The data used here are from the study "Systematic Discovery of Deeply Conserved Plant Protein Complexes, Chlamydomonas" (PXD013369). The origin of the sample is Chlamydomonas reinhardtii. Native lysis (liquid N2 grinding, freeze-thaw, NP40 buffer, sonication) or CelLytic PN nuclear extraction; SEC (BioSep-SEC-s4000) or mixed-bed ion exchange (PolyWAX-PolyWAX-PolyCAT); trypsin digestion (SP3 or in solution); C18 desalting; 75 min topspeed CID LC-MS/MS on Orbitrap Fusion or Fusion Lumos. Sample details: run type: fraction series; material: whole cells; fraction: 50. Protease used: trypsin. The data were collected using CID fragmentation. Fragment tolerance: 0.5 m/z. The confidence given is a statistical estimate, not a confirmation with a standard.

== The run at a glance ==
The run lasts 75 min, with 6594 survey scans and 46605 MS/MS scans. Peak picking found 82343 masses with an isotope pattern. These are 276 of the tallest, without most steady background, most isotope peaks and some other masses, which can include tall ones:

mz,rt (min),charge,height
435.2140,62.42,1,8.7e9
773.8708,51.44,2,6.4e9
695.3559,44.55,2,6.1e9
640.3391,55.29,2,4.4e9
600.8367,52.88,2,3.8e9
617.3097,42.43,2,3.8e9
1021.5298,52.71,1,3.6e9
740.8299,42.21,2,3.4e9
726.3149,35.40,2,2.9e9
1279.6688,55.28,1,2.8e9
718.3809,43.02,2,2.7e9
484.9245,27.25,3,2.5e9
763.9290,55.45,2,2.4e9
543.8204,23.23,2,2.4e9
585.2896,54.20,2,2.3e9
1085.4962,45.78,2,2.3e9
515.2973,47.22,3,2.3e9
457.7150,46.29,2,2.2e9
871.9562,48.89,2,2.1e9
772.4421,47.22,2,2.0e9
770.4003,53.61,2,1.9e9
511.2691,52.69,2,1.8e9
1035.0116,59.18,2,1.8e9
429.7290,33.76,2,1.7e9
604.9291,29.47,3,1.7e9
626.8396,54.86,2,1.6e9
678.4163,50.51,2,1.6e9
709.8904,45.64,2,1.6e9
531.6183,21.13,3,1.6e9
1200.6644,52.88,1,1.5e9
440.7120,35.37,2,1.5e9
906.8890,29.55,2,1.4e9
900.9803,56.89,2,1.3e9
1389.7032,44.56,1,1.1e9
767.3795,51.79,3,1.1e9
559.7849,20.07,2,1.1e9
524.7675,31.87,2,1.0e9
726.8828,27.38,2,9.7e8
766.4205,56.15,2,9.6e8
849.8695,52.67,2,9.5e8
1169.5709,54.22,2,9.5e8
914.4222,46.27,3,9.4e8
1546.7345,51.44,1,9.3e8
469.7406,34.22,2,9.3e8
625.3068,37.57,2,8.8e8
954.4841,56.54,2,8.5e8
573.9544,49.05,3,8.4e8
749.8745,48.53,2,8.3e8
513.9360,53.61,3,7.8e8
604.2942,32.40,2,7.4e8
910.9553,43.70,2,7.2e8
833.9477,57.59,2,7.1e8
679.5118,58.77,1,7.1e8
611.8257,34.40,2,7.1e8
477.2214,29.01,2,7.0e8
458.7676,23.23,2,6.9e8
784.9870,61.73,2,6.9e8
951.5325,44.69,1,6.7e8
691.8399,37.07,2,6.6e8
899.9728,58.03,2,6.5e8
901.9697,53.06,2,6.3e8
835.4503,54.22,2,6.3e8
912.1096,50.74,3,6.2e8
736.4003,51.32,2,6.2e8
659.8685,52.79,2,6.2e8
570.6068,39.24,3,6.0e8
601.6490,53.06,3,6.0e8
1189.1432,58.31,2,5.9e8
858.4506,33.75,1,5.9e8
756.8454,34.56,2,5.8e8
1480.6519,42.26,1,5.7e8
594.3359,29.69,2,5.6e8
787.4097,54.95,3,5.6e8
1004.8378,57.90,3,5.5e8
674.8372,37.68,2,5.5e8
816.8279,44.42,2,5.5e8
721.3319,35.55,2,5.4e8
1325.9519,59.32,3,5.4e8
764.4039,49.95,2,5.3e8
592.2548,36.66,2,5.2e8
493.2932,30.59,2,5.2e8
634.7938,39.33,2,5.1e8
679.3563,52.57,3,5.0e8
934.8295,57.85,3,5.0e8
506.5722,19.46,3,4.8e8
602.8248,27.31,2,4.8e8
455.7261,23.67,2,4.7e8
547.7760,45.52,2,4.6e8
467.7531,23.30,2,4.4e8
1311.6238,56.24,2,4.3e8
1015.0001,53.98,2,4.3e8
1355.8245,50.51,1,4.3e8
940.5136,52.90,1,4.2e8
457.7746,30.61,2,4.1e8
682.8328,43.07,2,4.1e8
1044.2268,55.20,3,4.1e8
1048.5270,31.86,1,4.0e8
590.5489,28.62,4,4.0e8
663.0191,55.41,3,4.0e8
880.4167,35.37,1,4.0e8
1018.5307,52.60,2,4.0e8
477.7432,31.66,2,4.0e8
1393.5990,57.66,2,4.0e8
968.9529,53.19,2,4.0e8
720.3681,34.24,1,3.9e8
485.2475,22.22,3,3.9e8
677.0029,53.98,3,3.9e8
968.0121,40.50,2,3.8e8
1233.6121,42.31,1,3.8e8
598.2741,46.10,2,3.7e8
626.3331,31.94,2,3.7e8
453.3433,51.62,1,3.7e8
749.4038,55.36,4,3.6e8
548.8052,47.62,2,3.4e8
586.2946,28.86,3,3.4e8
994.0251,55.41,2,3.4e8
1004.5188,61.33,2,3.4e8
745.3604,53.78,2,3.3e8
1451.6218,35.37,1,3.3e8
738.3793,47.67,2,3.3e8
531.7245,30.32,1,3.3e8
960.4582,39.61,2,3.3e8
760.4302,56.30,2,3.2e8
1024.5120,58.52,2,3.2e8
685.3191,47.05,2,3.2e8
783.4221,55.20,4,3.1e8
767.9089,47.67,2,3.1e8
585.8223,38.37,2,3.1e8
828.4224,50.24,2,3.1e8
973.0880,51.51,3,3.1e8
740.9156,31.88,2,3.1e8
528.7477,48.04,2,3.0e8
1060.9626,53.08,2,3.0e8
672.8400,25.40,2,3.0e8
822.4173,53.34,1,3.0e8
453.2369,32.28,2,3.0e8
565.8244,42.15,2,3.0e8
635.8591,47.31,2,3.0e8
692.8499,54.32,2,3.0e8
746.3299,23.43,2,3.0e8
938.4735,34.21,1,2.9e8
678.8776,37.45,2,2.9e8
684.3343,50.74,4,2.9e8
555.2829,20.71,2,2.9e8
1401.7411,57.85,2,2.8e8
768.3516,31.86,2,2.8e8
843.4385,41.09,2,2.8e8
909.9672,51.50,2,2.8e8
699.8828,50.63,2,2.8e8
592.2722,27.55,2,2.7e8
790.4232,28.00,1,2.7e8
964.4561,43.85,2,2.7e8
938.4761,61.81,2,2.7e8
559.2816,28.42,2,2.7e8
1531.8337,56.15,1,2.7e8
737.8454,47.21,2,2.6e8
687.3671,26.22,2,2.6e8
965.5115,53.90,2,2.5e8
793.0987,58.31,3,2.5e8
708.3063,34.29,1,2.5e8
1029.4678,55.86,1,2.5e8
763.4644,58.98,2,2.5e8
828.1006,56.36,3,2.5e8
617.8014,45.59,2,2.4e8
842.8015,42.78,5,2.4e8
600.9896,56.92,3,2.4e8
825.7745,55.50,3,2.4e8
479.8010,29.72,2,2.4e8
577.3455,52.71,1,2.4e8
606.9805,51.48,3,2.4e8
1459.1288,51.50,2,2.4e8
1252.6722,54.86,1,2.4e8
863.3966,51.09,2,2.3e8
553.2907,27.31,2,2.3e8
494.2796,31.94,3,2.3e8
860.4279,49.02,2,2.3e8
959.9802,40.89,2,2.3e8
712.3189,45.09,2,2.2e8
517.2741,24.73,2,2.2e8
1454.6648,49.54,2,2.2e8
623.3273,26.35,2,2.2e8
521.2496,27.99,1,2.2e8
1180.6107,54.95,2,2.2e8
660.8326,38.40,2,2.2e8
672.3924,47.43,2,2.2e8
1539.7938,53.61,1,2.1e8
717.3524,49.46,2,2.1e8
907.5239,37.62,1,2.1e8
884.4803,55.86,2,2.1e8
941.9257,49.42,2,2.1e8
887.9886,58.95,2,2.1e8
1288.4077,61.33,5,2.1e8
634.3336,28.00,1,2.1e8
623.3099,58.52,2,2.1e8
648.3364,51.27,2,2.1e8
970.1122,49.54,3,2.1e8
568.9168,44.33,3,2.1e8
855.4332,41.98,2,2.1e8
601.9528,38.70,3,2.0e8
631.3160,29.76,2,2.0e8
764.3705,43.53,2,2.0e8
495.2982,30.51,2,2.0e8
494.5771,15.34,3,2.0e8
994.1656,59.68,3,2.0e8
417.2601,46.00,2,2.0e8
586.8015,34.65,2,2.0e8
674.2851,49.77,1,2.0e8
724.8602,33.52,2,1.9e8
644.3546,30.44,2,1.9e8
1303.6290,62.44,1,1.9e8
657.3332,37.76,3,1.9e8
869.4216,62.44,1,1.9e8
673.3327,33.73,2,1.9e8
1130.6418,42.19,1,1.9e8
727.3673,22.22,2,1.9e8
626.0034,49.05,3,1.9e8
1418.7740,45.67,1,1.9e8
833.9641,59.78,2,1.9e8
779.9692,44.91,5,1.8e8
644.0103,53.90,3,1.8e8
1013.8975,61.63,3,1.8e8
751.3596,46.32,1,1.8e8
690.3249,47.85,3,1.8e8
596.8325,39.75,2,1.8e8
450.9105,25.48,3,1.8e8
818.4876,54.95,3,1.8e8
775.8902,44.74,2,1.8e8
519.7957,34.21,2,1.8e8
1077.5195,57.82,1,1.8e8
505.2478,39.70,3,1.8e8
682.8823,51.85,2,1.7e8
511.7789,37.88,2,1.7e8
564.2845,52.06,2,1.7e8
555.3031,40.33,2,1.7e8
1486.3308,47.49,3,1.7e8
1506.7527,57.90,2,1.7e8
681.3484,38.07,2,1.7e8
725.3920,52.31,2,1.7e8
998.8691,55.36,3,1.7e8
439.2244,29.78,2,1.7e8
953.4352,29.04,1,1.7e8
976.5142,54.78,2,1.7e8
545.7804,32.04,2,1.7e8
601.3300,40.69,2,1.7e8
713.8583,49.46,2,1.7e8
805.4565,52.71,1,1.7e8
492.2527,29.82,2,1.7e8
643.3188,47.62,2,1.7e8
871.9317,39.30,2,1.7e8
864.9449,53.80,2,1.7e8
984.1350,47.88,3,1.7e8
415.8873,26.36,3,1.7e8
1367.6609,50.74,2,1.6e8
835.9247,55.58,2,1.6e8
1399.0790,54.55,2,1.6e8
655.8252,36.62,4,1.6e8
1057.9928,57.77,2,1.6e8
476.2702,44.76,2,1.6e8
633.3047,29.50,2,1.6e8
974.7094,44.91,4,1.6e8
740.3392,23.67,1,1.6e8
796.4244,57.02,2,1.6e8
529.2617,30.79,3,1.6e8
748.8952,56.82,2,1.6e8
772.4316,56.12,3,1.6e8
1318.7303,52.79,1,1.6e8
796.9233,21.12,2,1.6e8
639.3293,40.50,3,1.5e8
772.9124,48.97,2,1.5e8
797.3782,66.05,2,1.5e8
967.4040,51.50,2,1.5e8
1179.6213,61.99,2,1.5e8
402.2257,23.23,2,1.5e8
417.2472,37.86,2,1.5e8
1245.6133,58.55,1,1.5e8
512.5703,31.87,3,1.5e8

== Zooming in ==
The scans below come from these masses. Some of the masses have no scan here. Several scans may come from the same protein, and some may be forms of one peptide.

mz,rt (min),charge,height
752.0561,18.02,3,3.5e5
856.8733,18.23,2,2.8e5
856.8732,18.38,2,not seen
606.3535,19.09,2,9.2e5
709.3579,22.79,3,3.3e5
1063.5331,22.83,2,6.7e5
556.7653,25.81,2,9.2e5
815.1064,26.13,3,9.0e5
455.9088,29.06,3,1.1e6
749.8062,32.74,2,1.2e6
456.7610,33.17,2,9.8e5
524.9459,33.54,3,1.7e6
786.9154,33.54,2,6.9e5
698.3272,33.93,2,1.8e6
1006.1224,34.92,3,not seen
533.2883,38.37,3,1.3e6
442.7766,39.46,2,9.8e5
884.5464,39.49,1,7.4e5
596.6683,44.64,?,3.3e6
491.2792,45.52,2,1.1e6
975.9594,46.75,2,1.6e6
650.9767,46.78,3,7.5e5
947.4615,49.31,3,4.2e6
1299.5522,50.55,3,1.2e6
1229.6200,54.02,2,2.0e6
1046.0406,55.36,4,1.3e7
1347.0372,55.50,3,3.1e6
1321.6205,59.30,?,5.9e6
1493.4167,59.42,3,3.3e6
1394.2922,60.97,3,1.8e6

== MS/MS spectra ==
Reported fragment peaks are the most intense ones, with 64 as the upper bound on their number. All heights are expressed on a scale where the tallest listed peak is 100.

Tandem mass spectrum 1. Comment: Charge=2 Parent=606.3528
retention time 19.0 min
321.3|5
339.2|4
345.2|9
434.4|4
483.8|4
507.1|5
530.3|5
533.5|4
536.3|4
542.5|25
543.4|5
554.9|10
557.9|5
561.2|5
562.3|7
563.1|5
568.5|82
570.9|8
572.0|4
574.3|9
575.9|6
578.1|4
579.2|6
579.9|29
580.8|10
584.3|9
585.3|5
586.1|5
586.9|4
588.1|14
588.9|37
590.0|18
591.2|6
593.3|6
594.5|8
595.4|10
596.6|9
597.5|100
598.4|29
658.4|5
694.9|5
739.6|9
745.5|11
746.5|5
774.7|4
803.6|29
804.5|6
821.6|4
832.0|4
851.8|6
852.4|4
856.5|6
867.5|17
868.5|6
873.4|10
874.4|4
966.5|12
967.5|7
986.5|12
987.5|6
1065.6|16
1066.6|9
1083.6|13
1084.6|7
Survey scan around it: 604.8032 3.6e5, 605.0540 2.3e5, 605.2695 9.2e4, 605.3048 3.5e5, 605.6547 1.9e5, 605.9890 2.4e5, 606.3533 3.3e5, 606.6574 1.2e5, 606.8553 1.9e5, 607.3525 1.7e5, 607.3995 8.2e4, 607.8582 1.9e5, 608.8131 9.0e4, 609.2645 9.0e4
What each peak is: 345.2 y3 +VVK; 658.4 y6 +PTD; 745.5 y7 +S; 873.4 y8 +Q; 986.5 y9 +I; 1083.6 y10 +P; 542.5 y10++; 339.2 b3 +KPI; 867.5 b8; 966.5 b9 +V; 1065.6 b10 +V; 856.5 y8-NH3; 321.3 b3-H2O; 536.3 b5-H2O; 597.5 p-H2O++; 746.5 y7 isotope; 868.5 b8 isotope; 874.4 y8 isotope; 967.5 b9 isotope; 987.5 y9 isotope; 1084.6 y10 isotope
First choice: KPIQSPTDVVK [0.99]

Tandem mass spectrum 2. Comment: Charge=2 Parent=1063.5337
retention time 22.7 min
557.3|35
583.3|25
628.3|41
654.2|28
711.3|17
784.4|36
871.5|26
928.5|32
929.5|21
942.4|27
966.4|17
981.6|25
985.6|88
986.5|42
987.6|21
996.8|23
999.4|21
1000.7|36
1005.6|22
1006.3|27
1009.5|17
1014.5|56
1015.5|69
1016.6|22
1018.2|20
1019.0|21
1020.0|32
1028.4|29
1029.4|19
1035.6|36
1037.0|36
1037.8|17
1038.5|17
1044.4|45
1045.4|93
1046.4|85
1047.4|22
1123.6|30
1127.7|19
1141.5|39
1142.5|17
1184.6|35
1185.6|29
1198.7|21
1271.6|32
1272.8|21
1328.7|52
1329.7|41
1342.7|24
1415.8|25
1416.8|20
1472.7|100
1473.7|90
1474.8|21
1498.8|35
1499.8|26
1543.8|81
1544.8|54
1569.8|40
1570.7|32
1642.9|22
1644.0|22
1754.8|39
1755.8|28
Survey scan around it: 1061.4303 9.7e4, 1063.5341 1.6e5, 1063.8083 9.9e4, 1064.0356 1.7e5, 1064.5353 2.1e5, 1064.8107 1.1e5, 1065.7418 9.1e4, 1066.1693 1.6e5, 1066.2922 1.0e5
What each peak is: 557.3 y7; 628.3 y8 +A; 784.4 y10 +GV; 871.5 y11 +S; 928.5 y12 +G; 985.6 y13 +G; 1127.7 y15 +AA; 1184.6 y16 +G; 1271.6 y17 +S; 1328.7 y18 +G; 1415.8 y19 +S; 1472.7 y20 +G; 1543.8 y21 +A; 1642.9 y22 +V; 1028.4 y28++; 583.3 b8; 711.3 b10 +AG; 942.4 b13 +SGS; 999.4 b14 +G; 1141.5 b16 +AA; 1198.7 b17 +G; 1342.7 b19 +GS; 1498.8 b21 +GV; 1569.8 b22 +A; 1754.8 b25 +GGA; 1038.5 y14-H2O; 1019.0 y28-H2O++; 981.6 b14-H2O; 1123.6 b16-H2O; 929.5 y12 isotope; 986.5 y13 isotope; 1142.5 b16 isotope; 1185.6 y16 isotope; 1272.8 y17 isotope; 1329.7 y18 isotope; 1416.8 y19 isotope; 1473.7 y20 isotope; 1499.8 b21 isotope; 1544.8 y21 isotope; 1570.7 b22 isotope; 1644.0 y22 isotope; 1755.8 b25 isotope
First choice: AAAAAGAVAGSGSGAAGGSGVAGGAGPAK [0.99]

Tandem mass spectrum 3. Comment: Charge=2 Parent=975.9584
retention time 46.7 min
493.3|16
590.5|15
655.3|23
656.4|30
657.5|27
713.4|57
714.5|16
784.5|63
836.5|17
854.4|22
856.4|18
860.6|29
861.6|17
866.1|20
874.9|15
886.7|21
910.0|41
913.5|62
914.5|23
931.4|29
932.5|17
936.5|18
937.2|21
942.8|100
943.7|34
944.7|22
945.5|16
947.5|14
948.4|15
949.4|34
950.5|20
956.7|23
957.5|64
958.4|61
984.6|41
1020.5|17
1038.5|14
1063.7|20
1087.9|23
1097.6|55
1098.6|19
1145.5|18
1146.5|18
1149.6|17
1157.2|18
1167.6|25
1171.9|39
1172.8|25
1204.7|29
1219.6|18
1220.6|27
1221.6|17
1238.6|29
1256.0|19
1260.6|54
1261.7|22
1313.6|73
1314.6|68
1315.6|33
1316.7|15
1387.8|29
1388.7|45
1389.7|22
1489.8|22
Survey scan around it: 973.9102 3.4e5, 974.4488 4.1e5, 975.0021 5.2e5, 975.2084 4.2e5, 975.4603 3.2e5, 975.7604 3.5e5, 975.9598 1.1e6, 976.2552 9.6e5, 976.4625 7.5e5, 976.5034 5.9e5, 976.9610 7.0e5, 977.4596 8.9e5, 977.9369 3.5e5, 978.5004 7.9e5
What each peak is: 493.3 y5; 656.4 y6 +Y; 713.4 y7 +G; 784.5 y8 +A; 913.5 y9 +E; 984.6 y10 +A; 1097.6 y11 +L; 1260.6 y12 +Y; 1388.7 y13 +Q; 1489.8 y14 +T; 854.4 b7; 1038.5 b9 +LA; 1167.6 b10 +E; 1238.6 b11 +A; 836.5 b7-H2O; 949.4 b8-H2O; 1020.5 b9-H2O; 1149.6 b10-H2O; 1220.6 b11-H2O; 714.5 y7 isotope; 914.5 y9 isotope; 1098.6 y11 isotope; 1261.7 y12 isotope; 1389.7 y13 isotope
First choice: TTQMTQYLAEAGYTSTGK [0.99]

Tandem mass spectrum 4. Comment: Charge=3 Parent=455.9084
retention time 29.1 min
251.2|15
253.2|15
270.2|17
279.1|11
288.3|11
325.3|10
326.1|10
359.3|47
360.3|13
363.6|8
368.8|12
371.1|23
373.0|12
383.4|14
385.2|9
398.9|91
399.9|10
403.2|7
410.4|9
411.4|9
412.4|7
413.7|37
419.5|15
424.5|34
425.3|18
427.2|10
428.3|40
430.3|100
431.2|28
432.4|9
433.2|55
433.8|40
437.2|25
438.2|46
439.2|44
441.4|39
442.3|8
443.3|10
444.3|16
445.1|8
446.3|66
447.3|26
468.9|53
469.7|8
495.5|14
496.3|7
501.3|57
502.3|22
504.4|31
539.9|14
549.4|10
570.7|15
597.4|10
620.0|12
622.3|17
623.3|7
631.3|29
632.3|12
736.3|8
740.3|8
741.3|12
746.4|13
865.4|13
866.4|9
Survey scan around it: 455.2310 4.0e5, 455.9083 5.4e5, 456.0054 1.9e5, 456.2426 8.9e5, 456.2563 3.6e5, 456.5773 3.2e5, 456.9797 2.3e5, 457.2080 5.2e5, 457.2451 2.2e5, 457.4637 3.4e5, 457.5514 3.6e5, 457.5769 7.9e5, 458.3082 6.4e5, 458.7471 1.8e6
What each peak is: 288.3 y2 +LR; 359.3 y3 +A; 430.3 y4 +A; 501.3 y5 +A; 373.0 y7++ +NE; 437.2 y8++ +E; 251.2 b2 +IH; 622.3 b5 +ELE; 736.3 b6 +N; 368.8 b6++; 865.4 b7 +E; 433.2 b7++; 468.9 b8++ +A; 504.4 b9++ +A; 539.9 b10++ +A; 270.2 y2-H2O; 360.3 y3 isotope; 431.2 y4 isotope; 502.3 y5 isotope; 623.3 b5 isotope; 866.4 b7 isotope
First choice: IHELENEAAALR [0.99]

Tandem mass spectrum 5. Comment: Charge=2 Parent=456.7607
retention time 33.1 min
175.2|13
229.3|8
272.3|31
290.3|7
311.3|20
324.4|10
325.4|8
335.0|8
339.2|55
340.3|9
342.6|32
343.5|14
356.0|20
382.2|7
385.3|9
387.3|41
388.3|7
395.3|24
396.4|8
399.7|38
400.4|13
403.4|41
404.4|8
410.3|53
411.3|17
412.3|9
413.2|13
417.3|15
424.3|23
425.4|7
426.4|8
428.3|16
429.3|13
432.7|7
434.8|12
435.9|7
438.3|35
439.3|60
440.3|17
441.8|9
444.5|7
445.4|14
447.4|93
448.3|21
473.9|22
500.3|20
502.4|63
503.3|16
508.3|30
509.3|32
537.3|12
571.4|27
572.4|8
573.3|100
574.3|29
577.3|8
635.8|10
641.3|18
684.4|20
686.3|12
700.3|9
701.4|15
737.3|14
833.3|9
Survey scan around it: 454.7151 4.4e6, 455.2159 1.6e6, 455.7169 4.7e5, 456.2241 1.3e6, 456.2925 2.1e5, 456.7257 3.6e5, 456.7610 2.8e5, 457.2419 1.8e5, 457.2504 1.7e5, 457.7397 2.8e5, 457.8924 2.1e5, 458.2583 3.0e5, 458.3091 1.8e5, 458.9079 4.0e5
What each peak is: 175.2 y1 +R; 272.3 y2 +P; 387.3 y3 +D; 500.3 y4 +I; 571.4 y5 +A; 684.4 y6 +L; 229.3 b2 +EV; 413.2 b4 +LA; 641.3 b6 +ID; 324.4 b3-H2O; 395.3 b4-H2O; 508.3 b5-H2O; 447.4 p-H2O++; 388.3 y3 isotope; 396.4 b4-H2O isotope; 572.4 y5 isotope
First choice: EVLAIDPR [0.99]

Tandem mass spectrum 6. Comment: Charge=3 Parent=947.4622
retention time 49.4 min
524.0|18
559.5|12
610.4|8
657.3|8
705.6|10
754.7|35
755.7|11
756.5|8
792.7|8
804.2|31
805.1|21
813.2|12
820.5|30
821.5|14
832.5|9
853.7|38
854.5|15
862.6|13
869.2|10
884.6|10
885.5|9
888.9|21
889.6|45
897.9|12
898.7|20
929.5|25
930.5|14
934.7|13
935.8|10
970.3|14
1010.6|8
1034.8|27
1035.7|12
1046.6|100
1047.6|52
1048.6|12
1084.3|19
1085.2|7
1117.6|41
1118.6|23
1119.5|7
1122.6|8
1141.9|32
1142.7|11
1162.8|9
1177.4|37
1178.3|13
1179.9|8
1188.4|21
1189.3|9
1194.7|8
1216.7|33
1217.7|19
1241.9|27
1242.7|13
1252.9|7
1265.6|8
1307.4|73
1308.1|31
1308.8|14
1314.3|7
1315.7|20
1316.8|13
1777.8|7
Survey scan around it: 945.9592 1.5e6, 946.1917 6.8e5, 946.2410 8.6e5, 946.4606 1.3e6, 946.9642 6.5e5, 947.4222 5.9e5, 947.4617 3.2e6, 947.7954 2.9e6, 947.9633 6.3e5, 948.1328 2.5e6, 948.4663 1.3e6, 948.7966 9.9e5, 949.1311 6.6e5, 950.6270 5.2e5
What each peak is: 610.4 y5; 820.5 y7 +PL; 1046.6 y9 +PE; 524.0 y9++; 1117.6 y10 +A; 559.5 y10++; 1216.7 y11 +V; 1315.7 y12 +V; 869.2 y16++; 934.7 y17++ +M; 970.3 y18++ +A; 1034.8 y19++ +E; 1084.3 y20++ +V; 1141.9 y21++ +D; 1177.4 y22++ +A; 1241.9 y23++ +E; 1307.4 y24++ +M; 813.2 b15++; 862.6 b16++ +V; 897.9 b17++ +A; 657.3 b6-NH3; 754.7 b14-H2O++; 804.2 b15-H2O++; 853.7 b16-H2O++; 1777.8 b17-NH3; 821.5 y7 isotope; 1047.6 y9 isotope; 1118.6 y10 isotope; 1217.7 y11 isotope; 1316.8 y12 isotope
First choice: QVMEADVEAMQGHVVVAPEPLSANYR [0.99]

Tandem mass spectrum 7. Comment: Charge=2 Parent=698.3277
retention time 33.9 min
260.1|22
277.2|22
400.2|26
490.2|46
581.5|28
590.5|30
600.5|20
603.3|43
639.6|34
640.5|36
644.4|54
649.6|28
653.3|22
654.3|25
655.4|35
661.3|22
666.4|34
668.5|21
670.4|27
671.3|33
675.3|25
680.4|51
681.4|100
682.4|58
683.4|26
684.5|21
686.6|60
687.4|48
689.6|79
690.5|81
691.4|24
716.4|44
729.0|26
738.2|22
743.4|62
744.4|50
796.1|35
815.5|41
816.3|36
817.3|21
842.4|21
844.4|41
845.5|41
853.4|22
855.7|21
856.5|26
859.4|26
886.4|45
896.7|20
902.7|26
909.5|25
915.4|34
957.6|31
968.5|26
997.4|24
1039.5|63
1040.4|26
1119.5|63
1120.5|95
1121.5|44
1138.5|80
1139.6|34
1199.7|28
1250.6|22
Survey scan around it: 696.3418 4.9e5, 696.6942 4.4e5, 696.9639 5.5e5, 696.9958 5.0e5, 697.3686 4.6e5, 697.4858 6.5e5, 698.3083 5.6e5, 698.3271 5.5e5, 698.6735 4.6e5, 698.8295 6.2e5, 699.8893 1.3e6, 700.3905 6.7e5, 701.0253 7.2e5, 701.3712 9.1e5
What each peak is: 260.1 y2 +IK; 686.6 y6; 743.4 y7 +G; 844.4 y8 +T; 1119.5 y10 +DC[Carbamidomethyl]; 277.2 b2 +FE; 653.3 b5 +DC[Carbamidomethyl]T; 668.5 y6-H2O; 689.6 p-H2O++
First choice: FEDC[Carbamidomethyl]TGPETVIK [0.90]

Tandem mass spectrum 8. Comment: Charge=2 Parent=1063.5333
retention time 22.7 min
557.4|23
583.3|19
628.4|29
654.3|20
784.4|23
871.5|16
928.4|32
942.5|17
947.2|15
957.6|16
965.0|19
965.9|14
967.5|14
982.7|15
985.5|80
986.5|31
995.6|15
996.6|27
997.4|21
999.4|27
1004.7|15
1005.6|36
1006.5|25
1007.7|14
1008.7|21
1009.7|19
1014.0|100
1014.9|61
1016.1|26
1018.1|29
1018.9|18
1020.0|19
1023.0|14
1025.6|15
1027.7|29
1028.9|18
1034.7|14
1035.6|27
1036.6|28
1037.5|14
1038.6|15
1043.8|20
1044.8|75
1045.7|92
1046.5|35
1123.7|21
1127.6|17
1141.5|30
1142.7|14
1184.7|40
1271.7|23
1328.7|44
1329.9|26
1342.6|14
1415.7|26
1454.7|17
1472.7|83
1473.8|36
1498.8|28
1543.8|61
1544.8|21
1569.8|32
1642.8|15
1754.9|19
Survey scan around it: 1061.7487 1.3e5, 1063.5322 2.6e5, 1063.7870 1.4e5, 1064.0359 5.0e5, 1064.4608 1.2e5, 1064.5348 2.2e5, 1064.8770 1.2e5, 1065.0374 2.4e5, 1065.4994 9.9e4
The same precursor as scan 2 and at about the same time. The peaks in common include scan 2's y15, y16, y17, y18, y19, y20, y21 and y22.
What each peak is: 557.4 y7; 628.4 y8 +A; 784.4 y10 +GV; 871.5 y11 +S; 928.4 y12 +G; 985.5 y13 +G; 1127.6 y15 +AA; 1184.7 y16 +G; 1271.7 y17 +S; 1328.7 y18 +G; 1415.7 y19 +S; 1472.7 y20 +G; 1543.8 y21 +A; 1642.8 y22 +V; 583.3 b8; 654.3 b9 +A; 942.5 b13; 999.4 b14 +G; 1141.5 b16 +AA; 1342.6 b19 +GGS; 1498.8 b21 +GV; 1569.8 b22 +A; 1754.9 b25 +GGA; 967.5 y13-H2O; 1038.6 y14-H2O; 1454.7 y20-H2O; 986.5 y13 isotope; 1142.7 b16 isotope; 1329.9 y18 isotope; 1473.8 y20 isotope; 1544.8 y21 isotope
First choice: AAAAAGAVAGSGSGAAGGSGVAGGAGPAK [0.99]

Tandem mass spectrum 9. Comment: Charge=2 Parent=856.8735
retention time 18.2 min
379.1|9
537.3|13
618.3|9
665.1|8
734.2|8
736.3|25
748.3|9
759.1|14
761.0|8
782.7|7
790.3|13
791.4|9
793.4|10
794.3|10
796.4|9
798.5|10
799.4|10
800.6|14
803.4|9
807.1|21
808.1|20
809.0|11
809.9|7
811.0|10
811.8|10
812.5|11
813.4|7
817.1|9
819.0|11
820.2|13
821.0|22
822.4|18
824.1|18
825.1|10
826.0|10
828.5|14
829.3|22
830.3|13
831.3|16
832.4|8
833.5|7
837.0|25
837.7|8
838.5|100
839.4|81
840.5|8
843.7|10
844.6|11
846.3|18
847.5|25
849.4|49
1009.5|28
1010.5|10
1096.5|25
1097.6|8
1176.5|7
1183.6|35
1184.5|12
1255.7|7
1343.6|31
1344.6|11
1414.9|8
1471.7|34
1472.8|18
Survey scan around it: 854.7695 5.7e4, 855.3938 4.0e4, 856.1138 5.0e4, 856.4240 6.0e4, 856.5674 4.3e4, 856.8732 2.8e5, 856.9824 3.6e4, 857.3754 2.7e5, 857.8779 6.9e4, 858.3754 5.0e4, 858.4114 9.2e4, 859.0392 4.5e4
What each peak is: 379.1 y3 +TMK; 537.3 y5 +SA; 849.4 y8 +PSQ; 1009.5 y9 +C[Carbamidomethyl]; 1096.5 y10 +S; 1183.6 y11 +S; 1343.6 y12 +C[Carbamidomethyl]; 1414.9 y13 +A; 1471.7 y14 +G; 736.3 y14++; 800.6 y15++ +Q; 1176.5 b11; 734.2 y7-H2O; 846.3 b8-H2O; 1010.5 y9 isotope; 1097.6 y10 isotope; 1184.5 y11 isotope; 1344.6 y12 isotope; 1472.8 y14 isotope
First choice: LQGAC[Carbamidomethyl]SSC[Carbamidomethyl]PSQSATMK [0.99]

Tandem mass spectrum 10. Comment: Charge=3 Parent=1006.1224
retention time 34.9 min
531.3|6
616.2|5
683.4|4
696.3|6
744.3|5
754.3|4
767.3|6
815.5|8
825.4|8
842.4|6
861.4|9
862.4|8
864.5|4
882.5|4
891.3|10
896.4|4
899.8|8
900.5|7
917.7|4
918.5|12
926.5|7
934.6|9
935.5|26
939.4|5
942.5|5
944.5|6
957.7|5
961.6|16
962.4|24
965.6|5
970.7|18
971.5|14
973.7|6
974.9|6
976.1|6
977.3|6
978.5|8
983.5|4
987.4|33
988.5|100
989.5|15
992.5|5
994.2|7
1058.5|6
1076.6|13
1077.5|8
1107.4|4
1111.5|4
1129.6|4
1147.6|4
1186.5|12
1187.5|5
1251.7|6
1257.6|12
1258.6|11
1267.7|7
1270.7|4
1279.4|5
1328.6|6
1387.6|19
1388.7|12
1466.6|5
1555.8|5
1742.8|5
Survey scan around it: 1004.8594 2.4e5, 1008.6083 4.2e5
What each peak is: 531.3 y6; 861.4 y10; 918.5 y11 +G; 1076.6 y13 +GT; 1147.6 y14 +A; 815.5 y20++; 696.3 b9; 1387.6 b16; 1555.8 b18 +PA; 935.5 b22++; 1058.5 y13-H2O; 1129.6 y14-H2O; 1257.6 y16-H2O; 1251.7 y30-H2O++; 1466.6 b17-H2O; 926.5 b22-H2O++; 962.4 b23-H2O++ or b23-NH3++; 1077.5 y13 isotope; 1388.7 b16 isotope
First choice: DGPAGVAAGAGAM[Oxidation]ESEPASVGAAGTGGDSAAGAGQK [0.90]

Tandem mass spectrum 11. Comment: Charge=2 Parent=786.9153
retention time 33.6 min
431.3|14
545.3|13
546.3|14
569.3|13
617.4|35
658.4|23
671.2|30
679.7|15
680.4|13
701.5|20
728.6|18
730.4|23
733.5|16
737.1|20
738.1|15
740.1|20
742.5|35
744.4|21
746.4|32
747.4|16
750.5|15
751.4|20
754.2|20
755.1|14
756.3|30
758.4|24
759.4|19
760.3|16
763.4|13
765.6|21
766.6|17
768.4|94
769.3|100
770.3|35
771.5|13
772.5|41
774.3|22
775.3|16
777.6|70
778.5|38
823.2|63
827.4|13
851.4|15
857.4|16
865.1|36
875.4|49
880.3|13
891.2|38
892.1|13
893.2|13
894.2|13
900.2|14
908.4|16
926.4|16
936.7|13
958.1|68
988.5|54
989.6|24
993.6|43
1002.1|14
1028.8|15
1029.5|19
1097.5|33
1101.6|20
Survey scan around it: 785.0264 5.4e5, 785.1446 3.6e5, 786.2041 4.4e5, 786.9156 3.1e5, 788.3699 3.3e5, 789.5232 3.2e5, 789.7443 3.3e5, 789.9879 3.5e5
What each peak is: 431.3 y3 +QKR; 546.3 y4 +D; 617.4 y5 +A; 746.4 y6 +E; 875.4 y7 +E; 988.5 y8 +L; 1101.6 y9 +L; 730.4 y12++ +TQE; 827.4 b7; 680.4 b6-H2O; 777.6 p-H2O++; 747.4 y6 isotope; 989.6 y8 isotope
First choice: LTQELLEEADQKR [0.99]

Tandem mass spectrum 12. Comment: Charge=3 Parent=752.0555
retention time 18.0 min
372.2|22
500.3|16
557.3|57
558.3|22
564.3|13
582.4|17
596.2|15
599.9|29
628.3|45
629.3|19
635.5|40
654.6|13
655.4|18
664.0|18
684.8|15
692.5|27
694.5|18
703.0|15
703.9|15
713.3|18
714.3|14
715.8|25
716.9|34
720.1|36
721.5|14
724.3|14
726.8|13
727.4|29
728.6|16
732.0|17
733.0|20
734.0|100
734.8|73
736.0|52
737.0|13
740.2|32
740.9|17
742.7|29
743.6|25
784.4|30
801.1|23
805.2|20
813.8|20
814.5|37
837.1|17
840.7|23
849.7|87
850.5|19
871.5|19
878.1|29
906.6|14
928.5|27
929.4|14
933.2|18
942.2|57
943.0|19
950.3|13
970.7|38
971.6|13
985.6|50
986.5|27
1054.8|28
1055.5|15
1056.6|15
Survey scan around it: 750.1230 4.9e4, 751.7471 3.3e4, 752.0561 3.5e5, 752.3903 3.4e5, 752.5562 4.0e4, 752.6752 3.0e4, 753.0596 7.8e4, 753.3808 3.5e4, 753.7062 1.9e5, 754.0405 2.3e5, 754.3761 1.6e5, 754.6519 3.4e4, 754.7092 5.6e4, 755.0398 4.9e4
Compared with scan 2, the neutral mass is about 128.09 Da heavier. Shared peaks include scan 2's y7, y8, y10, y11, y12 and y13.
What each peak is: 372.2 y4; 500.3 y6 +GA; 557.3 y7 +G; 628.3 y8 +A; 727.4 y9 +V; 784.4 y10 +G; 871.5 y11 +S; 928.5 y12 +G; 985.6 y13 +G; 1056.6 y14 +A; 599.9 b16++; 635.5 b17++ +A; 664.0 b18++ +G; 692.5 b19++ +G; 849.7 b23++; 878.1 b24++ +G; 906.6 b25++ +G; 942.2 b26++ +A; 970.7 b27++ +G; 564.3 y15++ or b15++; 1054.8 b29++ or y29-H2O++; 558.3 y7 isotope; 629.3 y8 isotope; 728.6 y9 isotope; 929.4 y12 isotope; 986.5 y13 isotope
First choice: KAAAAAGAVAGSGSGAAGGSGVAGGAGPAK [0.99]

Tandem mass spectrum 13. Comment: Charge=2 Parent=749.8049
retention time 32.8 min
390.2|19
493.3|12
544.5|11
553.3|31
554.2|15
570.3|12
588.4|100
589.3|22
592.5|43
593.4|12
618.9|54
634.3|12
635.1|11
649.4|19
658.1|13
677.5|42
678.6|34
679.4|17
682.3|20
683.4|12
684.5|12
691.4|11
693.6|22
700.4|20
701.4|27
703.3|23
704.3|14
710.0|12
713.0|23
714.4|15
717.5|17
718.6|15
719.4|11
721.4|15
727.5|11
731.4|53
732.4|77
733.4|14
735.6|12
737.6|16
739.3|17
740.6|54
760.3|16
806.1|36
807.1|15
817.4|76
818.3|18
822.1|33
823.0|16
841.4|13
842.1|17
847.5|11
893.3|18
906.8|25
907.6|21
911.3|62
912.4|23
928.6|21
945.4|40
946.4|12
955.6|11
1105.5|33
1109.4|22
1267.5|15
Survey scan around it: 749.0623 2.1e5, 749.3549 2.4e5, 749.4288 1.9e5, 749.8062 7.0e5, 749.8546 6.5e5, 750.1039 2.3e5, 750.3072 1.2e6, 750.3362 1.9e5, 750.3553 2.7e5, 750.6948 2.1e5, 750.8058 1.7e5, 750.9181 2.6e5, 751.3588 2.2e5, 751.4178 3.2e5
What each peak is: 390.2 y4; 588.4 y6 +PT; 703.3 y7 +D; 760.3 y8 +G; 817.4 y9 +G; 945.4 y10 +Q; 1105.5 y11 +C[Carbamidomethyl]; 553.3 y11++; 618.9 y12++ +M; 554.2 b4; 682.3 b5 +Q; 739.3 b6 +G; 911.3 b8 +GD; 1109.4 b10 +PT; 1267.5 b12 +GT; 570.3 y6-H2O; 893.3 b8-H2O; 740.6 p-H2O++; 589.3 y6 isotope; 818.3 y9 isotope; 912.4 b8 isotope; 946.4 y10 isotope
First choice: DFMC[Carbamidomethyl]QGGDPTGTGR [0.99]

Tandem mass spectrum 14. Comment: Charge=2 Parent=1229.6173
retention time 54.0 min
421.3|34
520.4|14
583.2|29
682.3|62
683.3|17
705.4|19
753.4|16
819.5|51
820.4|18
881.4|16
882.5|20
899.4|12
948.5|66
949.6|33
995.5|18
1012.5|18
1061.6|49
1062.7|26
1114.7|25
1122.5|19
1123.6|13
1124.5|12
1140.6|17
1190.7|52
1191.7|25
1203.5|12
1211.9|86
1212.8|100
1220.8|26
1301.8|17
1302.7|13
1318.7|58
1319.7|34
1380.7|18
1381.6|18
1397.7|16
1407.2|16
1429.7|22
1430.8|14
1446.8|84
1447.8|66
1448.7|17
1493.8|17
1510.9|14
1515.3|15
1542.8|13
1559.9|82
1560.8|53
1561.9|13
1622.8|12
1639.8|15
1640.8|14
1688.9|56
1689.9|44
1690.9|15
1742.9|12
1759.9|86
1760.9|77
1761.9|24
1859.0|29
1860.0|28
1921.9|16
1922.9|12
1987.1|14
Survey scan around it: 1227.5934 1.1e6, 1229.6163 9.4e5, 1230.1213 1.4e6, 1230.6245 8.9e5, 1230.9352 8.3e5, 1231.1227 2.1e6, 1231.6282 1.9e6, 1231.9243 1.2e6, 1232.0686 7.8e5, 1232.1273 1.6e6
What each peak is: 421.3 y3 +VFR; 520.4 y4 +V; 705.4 y6 +NA; 819.5 y7 +N; 948.5 y8 +E; 1061.6 y9 +L; 1190.7 y10 +E; 1318.7 y11 +Q; 1446.8 y12 +Q; 1559.9 y13 +L; 1688.9 y14 +E; 1759.9 y15 +A; 1859.0 y16 +V; 1987.1 y17 +Q; 899.4 b8; 1012.5 b9 +L; 1140.6 b10 +Q; 1397.7 b12 +QE; 1510.9 b13 +L; 1639.8 b14 +E; 1301.8 y11-NH3; 1429.7 y12-NH3; 1542.8 y13-NH3; 1742.9 y15-NH3; 583.2 b5-NH3; 682.3 b6-NH3; 753.4 b7-NH3; 881.4 b8-H2O; 882.5 b8-NH3; 995.5 b9-NH3; 1122.5 b10-H2O; 1380.7 b12-NH3; 1493.8 b13-NH3; 1622.8 b14-NH3; 1921.9 b17-NH3; 1220.8 p-H2O++; 683.3 b6-NH3 isotope; 820.4 y7 isotope; 949.6 y8 isotope; 1062.7 y9 isotope; 1191.7 y10 isotope; 1302.7 y11-NH3 isotope; 1319.7 y11 isotope; 1381.6 b12-NH3 isotope; 1430.8 y12-NH3 isotope; 1447.8 y12 isotope; 1560.8 y13 isotope; 1640.8 b14 isotope; 1689.9 y14 isotope; 1760.9 y15 isotope; 1860.0 y16 isotope; 1922.9 b17-NH3 isotope
First choice: QSQQQVAELQQELENNAVVFR [0.99]

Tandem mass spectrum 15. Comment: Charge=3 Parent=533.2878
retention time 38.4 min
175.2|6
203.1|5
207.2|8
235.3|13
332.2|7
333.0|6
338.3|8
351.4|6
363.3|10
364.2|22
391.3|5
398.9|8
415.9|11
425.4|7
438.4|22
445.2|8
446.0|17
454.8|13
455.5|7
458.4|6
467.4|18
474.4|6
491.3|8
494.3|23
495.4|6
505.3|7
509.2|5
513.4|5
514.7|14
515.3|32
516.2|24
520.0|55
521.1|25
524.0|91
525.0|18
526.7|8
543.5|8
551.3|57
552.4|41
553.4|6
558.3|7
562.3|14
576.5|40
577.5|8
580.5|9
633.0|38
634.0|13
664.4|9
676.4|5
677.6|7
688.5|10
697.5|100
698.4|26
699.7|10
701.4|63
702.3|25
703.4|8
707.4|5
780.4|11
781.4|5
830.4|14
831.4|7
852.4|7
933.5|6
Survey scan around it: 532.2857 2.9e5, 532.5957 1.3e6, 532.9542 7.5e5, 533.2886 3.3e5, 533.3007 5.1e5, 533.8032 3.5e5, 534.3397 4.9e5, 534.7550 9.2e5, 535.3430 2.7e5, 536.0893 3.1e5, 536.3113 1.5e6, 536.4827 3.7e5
What each peak is: 175.2 y1 +R; 338.3 y2 +Y; 494.3 y4 +GV; 551.3 y5 +G; 664.4 y6 +L; 446.0 y8++ +PE; 474.4 y9++ +G; 580.5 y11++ +PD; 438.4 b4; 707.4 b7 +PDG; 933.5 b9 +PE; 467.4 b9++; 524.0 b10++ +L; 543.5 b11-H2O++; 495.4 y4 isotope
First choice: RPALPDGPELGGVYR isolated at M+1 [0.99]

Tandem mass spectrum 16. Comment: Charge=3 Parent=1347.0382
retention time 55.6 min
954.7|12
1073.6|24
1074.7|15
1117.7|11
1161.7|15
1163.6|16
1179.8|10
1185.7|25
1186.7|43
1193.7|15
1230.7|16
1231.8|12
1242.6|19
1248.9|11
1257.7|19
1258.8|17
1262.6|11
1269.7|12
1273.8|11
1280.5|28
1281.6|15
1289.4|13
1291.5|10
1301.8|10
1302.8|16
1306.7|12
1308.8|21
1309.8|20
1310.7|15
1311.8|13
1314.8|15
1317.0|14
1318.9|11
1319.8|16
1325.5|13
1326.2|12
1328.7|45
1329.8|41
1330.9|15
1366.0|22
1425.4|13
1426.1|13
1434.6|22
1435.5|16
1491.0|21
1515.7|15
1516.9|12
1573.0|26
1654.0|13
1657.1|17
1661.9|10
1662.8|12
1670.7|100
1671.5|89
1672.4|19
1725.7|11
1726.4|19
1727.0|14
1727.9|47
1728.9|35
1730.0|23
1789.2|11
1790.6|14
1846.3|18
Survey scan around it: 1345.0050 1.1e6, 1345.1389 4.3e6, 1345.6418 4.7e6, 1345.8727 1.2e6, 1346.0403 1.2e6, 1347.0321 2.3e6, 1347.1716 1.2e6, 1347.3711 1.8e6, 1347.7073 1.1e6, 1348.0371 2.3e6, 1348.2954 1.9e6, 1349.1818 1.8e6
What each peak is: 954.7 y8; 1117.7 y9 +Y; 1230.7 y10 +L; 1515.7 y12 +WV; 1727.9 y14 +PD; 1186.7 y19++; 1273.8 y21++ +SS; 1366.0 y23++ +PS; 1434.6 y24++ +H; 1491.0 y25++ +I; 1670.7 y28++ +PVY; 1242.6 y31+++ +EQQ; 1789.2 b30++; 1231.8 y10 isotope; 1516.9 y12 isotope; 1728.9 y14 isotope
First choice: TVIEQQPVYIHPSSSLFQQQPDWVLYHELILTTK isolated at M+1 [0.55]; else TVIEQQPVYIHPSSSLFQ[Deamidated]QQPDWVLYHELILTTK [0.10]; else TVIEQQPVYIHPSSSLFQQQ[Deamidated]PDWVLYHELILTTK [0.05]; else TVIEQQPVYIHPSSSLFQQ[Deamidated]QPDWVLYHELILTTK [0.05]

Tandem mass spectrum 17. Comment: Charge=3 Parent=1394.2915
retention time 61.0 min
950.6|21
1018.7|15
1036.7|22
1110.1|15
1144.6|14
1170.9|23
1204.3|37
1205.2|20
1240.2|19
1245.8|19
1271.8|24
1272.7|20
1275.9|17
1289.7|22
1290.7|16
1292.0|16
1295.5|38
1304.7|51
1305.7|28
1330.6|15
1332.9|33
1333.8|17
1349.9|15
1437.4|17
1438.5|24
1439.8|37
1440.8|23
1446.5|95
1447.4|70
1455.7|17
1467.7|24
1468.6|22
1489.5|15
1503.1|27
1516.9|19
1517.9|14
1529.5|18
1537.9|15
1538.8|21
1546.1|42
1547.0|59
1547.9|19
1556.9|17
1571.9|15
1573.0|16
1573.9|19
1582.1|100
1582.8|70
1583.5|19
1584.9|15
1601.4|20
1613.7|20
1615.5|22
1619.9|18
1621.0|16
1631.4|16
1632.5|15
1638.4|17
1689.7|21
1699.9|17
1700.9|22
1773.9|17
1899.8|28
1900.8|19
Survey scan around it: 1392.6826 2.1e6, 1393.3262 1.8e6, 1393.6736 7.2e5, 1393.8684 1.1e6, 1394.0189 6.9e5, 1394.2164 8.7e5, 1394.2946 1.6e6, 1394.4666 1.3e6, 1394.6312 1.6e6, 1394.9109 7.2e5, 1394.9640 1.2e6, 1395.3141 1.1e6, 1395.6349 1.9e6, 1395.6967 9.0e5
What each peak is: none
First choice: unassigned

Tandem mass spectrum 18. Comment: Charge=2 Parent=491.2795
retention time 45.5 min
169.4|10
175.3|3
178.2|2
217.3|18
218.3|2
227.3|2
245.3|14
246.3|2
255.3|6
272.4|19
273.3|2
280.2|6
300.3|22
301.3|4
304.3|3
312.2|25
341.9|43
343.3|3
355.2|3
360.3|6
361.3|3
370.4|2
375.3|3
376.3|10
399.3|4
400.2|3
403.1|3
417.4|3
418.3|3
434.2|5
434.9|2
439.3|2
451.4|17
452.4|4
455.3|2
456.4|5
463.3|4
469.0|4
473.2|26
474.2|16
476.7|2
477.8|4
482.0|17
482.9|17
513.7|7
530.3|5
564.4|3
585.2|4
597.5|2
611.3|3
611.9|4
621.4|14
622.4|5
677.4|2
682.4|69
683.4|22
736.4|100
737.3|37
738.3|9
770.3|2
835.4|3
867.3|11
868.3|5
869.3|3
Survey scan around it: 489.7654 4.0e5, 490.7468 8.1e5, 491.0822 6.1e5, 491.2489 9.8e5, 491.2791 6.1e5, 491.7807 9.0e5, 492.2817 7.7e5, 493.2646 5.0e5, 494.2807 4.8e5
What each peak is: 175.3 y1 +R; 343.3 y3 +AP; 456.4 y4 +L; 682.4 y6 +PE; 341.9 y6++; 300.3 b2 +WL; 255.3 y2-NH3; 621.4 b5-H2O; 272.4 y2 or a2; 622.4 b5-H2O isotope; 683.4 y6 isotope
First choice: WLPELAPR [0.98]

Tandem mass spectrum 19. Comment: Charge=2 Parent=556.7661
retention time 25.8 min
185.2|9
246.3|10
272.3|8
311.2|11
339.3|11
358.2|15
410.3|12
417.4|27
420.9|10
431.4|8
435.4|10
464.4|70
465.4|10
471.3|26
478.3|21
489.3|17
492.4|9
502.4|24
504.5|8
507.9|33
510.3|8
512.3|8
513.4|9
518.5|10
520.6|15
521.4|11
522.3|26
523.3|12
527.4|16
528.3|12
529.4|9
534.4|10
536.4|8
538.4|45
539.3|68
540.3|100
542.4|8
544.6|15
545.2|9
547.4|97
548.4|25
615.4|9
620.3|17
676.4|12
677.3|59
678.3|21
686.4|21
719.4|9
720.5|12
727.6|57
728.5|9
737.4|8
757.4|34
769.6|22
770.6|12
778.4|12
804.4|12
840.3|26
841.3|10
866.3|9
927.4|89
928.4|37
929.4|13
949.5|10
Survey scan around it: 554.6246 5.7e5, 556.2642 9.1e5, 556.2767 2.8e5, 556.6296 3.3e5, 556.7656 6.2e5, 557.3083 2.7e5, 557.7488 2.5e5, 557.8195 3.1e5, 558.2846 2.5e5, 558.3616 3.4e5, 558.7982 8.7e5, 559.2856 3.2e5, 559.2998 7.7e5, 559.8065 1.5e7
What each peak is: 246.3 y2 +AR; 489.3 y4 +QD; 620.3 y5 +M; 677.3 y6 +G; 339.3 y6++; 840.3 y7 +Y; 420.9 y7++; 927.4 y8 +S; 464.4 y8++; 185.2 b2 +AI; 272.3 b3 +S; 492.4 b5 +YG; 866.3 b8 +MQD; 547.4 p-H2O++; 678.3 y6 isotope; 841.3 y7 isotope; 928.4 y8 isotope
First choice: AISYGMQDAR isolated at M+1 [0.99]

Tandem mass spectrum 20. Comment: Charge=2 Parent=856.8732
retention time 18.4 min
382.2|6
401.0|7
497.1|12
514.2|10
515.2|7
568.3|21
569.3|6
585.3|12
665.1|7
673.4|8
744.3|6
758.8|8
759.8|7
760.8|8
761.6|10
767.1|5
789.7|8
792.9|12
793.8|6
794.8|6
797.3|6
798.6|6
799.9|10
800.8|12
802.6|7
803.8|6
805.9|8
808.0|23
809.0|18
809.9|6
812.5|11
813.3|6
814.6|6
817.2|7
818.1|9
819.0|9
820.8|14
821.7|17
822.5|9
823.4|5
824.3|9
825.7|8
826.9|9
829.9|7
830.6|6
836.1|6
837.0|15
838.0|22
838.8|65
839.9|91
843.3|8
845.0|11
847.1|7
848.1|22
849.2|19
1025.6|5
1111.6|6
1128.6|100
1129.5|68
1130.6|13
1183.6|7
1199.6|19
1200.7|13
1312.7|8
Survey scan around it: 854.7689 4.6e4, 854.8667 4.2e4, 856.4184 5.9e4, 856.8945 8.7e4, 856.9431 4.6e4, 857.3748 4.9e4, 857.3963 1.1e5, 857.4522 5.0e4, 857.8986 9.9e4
What each peak is: 665.1 y6; 1183.6 y11; 848.1 p-H2O++
First choice: LQGAC[Carbamidomethyl]SSC[Carbamidomethyl]PSQSATMK [0.90]

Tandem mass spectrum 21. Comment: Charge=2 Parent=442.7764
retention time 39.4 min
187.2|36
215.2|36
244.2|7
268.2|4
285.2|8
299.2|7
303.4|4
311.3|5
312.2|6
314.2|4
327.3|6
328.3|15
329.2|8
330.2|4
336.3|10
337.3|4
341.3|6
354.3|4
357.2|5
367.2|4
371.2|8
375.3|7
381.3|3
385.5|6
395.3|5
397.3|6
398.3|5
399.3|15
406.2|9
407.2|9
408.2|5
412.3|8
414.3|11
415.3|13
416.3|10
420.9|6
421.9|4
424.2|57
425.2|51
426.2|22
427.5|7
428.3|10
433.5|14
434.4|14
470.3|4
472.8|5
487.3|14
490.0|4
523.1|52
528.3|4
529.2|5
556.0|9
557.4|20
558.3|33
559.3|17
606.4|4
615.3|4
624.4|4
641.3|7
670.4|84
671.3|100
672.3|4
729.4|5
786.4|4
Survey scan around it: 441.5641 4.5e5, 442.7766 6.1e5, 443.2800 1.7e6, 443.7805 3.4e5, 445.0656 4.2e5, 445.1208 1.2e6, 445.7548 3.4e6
What each peak is: 244.2 y2 +PK; 357.2 y3 +I; 428.3 y4 +A; 557.4 y5 +E; 670.4 y6 +L; 215.2 b2 +TL; 328.3 b3 +L; 528.3 b5 +EA; 187.2 a2
First choice: TLLEAIPK [0.98]

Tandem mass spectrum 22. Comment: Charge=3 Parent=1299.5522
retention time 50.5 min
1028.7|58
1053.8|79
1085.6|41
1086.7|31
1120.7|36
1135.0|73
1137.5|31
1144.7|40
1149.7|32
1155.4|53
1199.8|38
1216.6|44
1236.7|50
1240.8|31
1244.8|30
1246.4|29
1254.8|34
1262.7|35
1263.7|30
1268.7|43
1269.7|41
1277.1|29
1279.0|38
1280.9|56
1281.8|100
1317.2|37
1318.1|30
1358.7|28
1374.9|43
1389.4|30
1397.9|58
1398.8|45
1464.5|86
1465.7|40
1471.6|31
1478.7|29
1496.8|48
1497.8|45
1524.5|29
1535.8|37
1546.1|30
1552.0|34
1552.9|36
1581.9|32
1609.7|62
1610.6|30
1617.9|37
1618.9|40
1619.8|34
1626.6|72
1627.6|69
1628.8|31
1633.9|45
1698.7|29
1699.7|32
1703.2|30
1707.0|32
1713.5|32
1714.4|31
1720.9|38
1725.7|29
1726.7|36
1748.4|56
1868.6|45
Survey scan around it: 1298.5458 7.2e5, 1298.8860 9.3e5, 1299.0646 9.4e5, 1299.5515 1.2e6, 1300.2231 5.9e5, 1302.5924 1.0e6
What each peak is: 1262.7 y11; 1698.7 b16-H2O; 1263.7 y11 isotope; 1699.7 b16-H2O isotope
First choice: QKQAGTGEEEEEEAEAEAEEAQEEAVEEEQVESDK isolated at M+3 [0.25]; else QEQQEPYSFEDDGTALYDEQYGDGN[Deamidated]GDGATAAAPAGR isolated at M+2 [0.05]

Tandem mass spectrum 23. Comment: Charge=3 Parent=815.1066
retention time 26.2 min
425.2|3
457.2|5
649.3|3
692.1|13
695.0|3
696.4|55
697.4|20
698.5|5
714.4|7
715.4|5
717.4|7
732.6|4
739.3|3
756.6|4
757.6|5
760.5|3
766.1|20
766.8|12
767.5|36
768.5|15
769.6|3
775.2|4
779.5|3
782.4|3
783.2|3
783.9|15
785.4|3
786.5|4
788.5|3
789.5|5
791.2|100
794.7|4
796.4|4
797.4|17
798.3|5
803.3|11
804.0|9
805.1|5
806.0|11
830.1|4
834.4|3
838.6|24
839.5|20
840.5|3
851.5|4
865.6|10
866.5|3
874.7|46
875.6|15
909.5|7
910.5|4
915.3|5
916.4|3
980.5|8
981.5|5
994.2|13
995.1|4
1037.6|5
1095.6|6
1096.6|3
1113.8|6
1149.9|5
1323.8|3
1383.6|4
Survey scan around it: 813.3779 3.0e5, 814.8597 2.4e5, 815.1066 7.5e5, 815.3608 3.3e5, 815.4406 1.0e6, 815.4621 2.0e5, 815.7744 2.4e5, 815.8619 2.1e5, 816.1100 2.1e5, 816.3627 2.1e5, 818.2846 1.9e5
What each peak is: 457.2 y5; 696.4 y8 +PAA; 767.5 y9 +A; 838.6 y10 +A; 909.5 y11 +A; 980.5 y12 +A; 1037.6 y13 +G; 732.6 b17++; 874.7 b21++; 994.2 b24++ +PAA; 1113.8 b27++ +PAA; 865.6 b21-H2O++; 803.3 y20++ or b19++; 697.4 y8 isotope; 768.5 y9 isotope; 910.5 y11 isotope; 981.5 y12 isotope
First choice: SAAGKPQAQPVAAASAGAAAAPAAPAAAK [0.90]

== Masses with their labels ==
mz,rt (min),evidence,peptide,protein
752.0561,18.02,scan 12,KAAAAAGAVAGSGSGAAGGSGVAGGAGPAK,Uncharacterized protein (A0A2K3DEY4)
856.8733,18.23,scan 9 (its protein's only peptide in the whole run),LQGAC[Carbamidomethyl]SSC[Carbamidomethyl]PSQSATMK,NIF system FeS cluster assembly NifU C-terminal domain-containing protein (A0A2K3CPL6) (rests on one peptide)
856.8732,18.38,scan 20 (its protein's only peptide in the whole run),LQGAC[Carbamidomethyl]SSC[Carbamidomethyl]PSQSATMK,NIF system FeS cluster assembly NifU C-terminal domain-containing protein (A0A2K3CPL6) (rests on one peptide)
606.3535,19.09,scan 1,KPIQSPTDVVK,DEAH-box nuclear pre-mRNA splicing factor (A0A2K3DG81)
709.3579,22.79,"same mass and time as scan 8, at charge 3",AAAAAGAVAGSGSGAAGGSGVAGGAGPAK,Uncharacterized protein (A0A2K3DEY4)
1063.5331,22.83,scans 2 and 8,AAAAAGAVAGSGSGAAGGSGVAGGAGPAK,Uncharacterized protein (A0A2K3DEY4)
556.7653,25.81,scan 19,AISYGMQDAR isolated at M+1,DEAH-box nuclear pre-mRNA splicing factor (A0A2K3DG81)
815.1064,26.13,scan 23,SAAGKPQAQPVAAASAGAAAAPAAPAAAK,Uncharacterized protein (A0A2K3DEY4)
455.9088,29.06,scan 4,IHELENEAAALR,Uncharacterized protein (A0A2K3DX12)
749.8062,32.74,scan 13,DFMC[Carbamidomethyl]QGGDPTGTGR,Peptidyl-prolyl cis-trans isomerase (A8JGI0)
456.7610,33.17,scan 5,EVLAIDPR,DEAH-box nuclear pre-mRNA splicing factor (A0A2K3DG81)
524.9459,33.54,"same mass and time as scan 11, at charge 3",LTQELLEEADQKR,DEAH-box nuclear pre-mRNA splicing factor (A0A2K3DG81)
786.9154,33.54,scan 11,LTQELLEEADQKR,DEAH-box nuclear pre-mRNA splicing factor (A0A2K3DG81)
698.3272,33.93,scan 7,FEDC[Carbamidomethyl]TGPETVIK,DEAH-box nuclear pre-mRNA splicing factor (A0A2K3DG81)
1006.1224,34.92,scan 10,DGPAGVAAGAGAM[Oxidation]ESEPASVGAAGTGGDSAAGAGQK,Uncharacterized protein (A0A2K3DEY4)
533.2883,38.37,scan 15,RPALPDGPELGGVYR isolated at M+1,DEAH-box nuclear pre-mRNA splicing factor (A0A2K3DG81)
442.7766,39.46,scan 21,TLLEAIPK,DEAH-box nuclear pre-mRNA splicing factor (A0A2K3DG81)
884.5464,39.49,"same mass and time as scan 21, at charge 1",TLLEAIPK,DEAH-box nuclear pre-mRNA splicing factor (A0A2K3DG81)
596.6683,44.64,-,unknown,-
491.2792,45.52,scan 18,WLPELAPR,DEAH-box nuclear pre-mRNA splicing factor (A0A2K3DG81)
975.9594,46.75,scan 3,TTQMTQYLAEAGYTSTGK,DEAH-box nuclear pre-mRNA splicing factor (A0A2K3DG81)
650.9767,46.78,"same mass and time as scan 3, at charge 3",TTQMTQYLAEAGYTSTGK,DEAH-box nuclear pre-mRNA splicing factor (A0A2K3DG81)
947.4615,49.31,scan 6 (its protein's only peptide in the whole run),QVMEADVEAMQGHVVVAPEPLSANYR,Ubiquitin-like domain-containing protein (A0A2K3DX87) (rests on one peptide)
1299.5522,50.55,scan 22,QKQAGTGEEEEEEAEAEAEEAQEEAVEEEQVESDK isolated at M+3 (only a guess),-
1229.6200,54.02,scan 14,QSQQQVAELQQELENNAVVFR,Uncharacterized protein (A0A2K3DX12)
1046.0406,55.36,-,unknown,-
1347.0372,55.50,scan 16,TVIEQQPVYIHPSSSLFQQQPDWVLYHELILTTK isolated at M+1 (uncertain),"DEAH-box nuclear pre-mRNA splicing factor (A0A2K3DG81), if the peptide is right"
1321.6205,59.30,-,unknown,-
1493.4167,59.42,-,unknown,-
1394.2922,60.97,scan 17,unknown,-

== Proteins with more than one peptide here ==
- Scans 1, 3, 5, 7, 11, 15, 18, 19 and 21: 9 peptides of DEAH-box nuclear pre-mRNA splicing factor (CHLRE_08g358563v5, A0A2K3DG81). These scans cover residues 116-128, 222-236, 270-280, 467-474, 517-526, 565-582, 618-629 and 816-831 of its 870 residues. Scan 16 may belong here too.
- Scans 2, 8, 10, 12 and 23: 4 peptides of Uncharacterized protein (CHLRE_09g400664v5, A0A2K3DEY4). These scans cover residues 950-979 and 1032-1096 of its 1180 residues.
- Scans 4 and 14: 2 peptides of Uncharacterized protein (CHLRE_03g170500v5, A0A2K3DX12). These scans cover residues 102-113 and 132-152 of its 180 residues.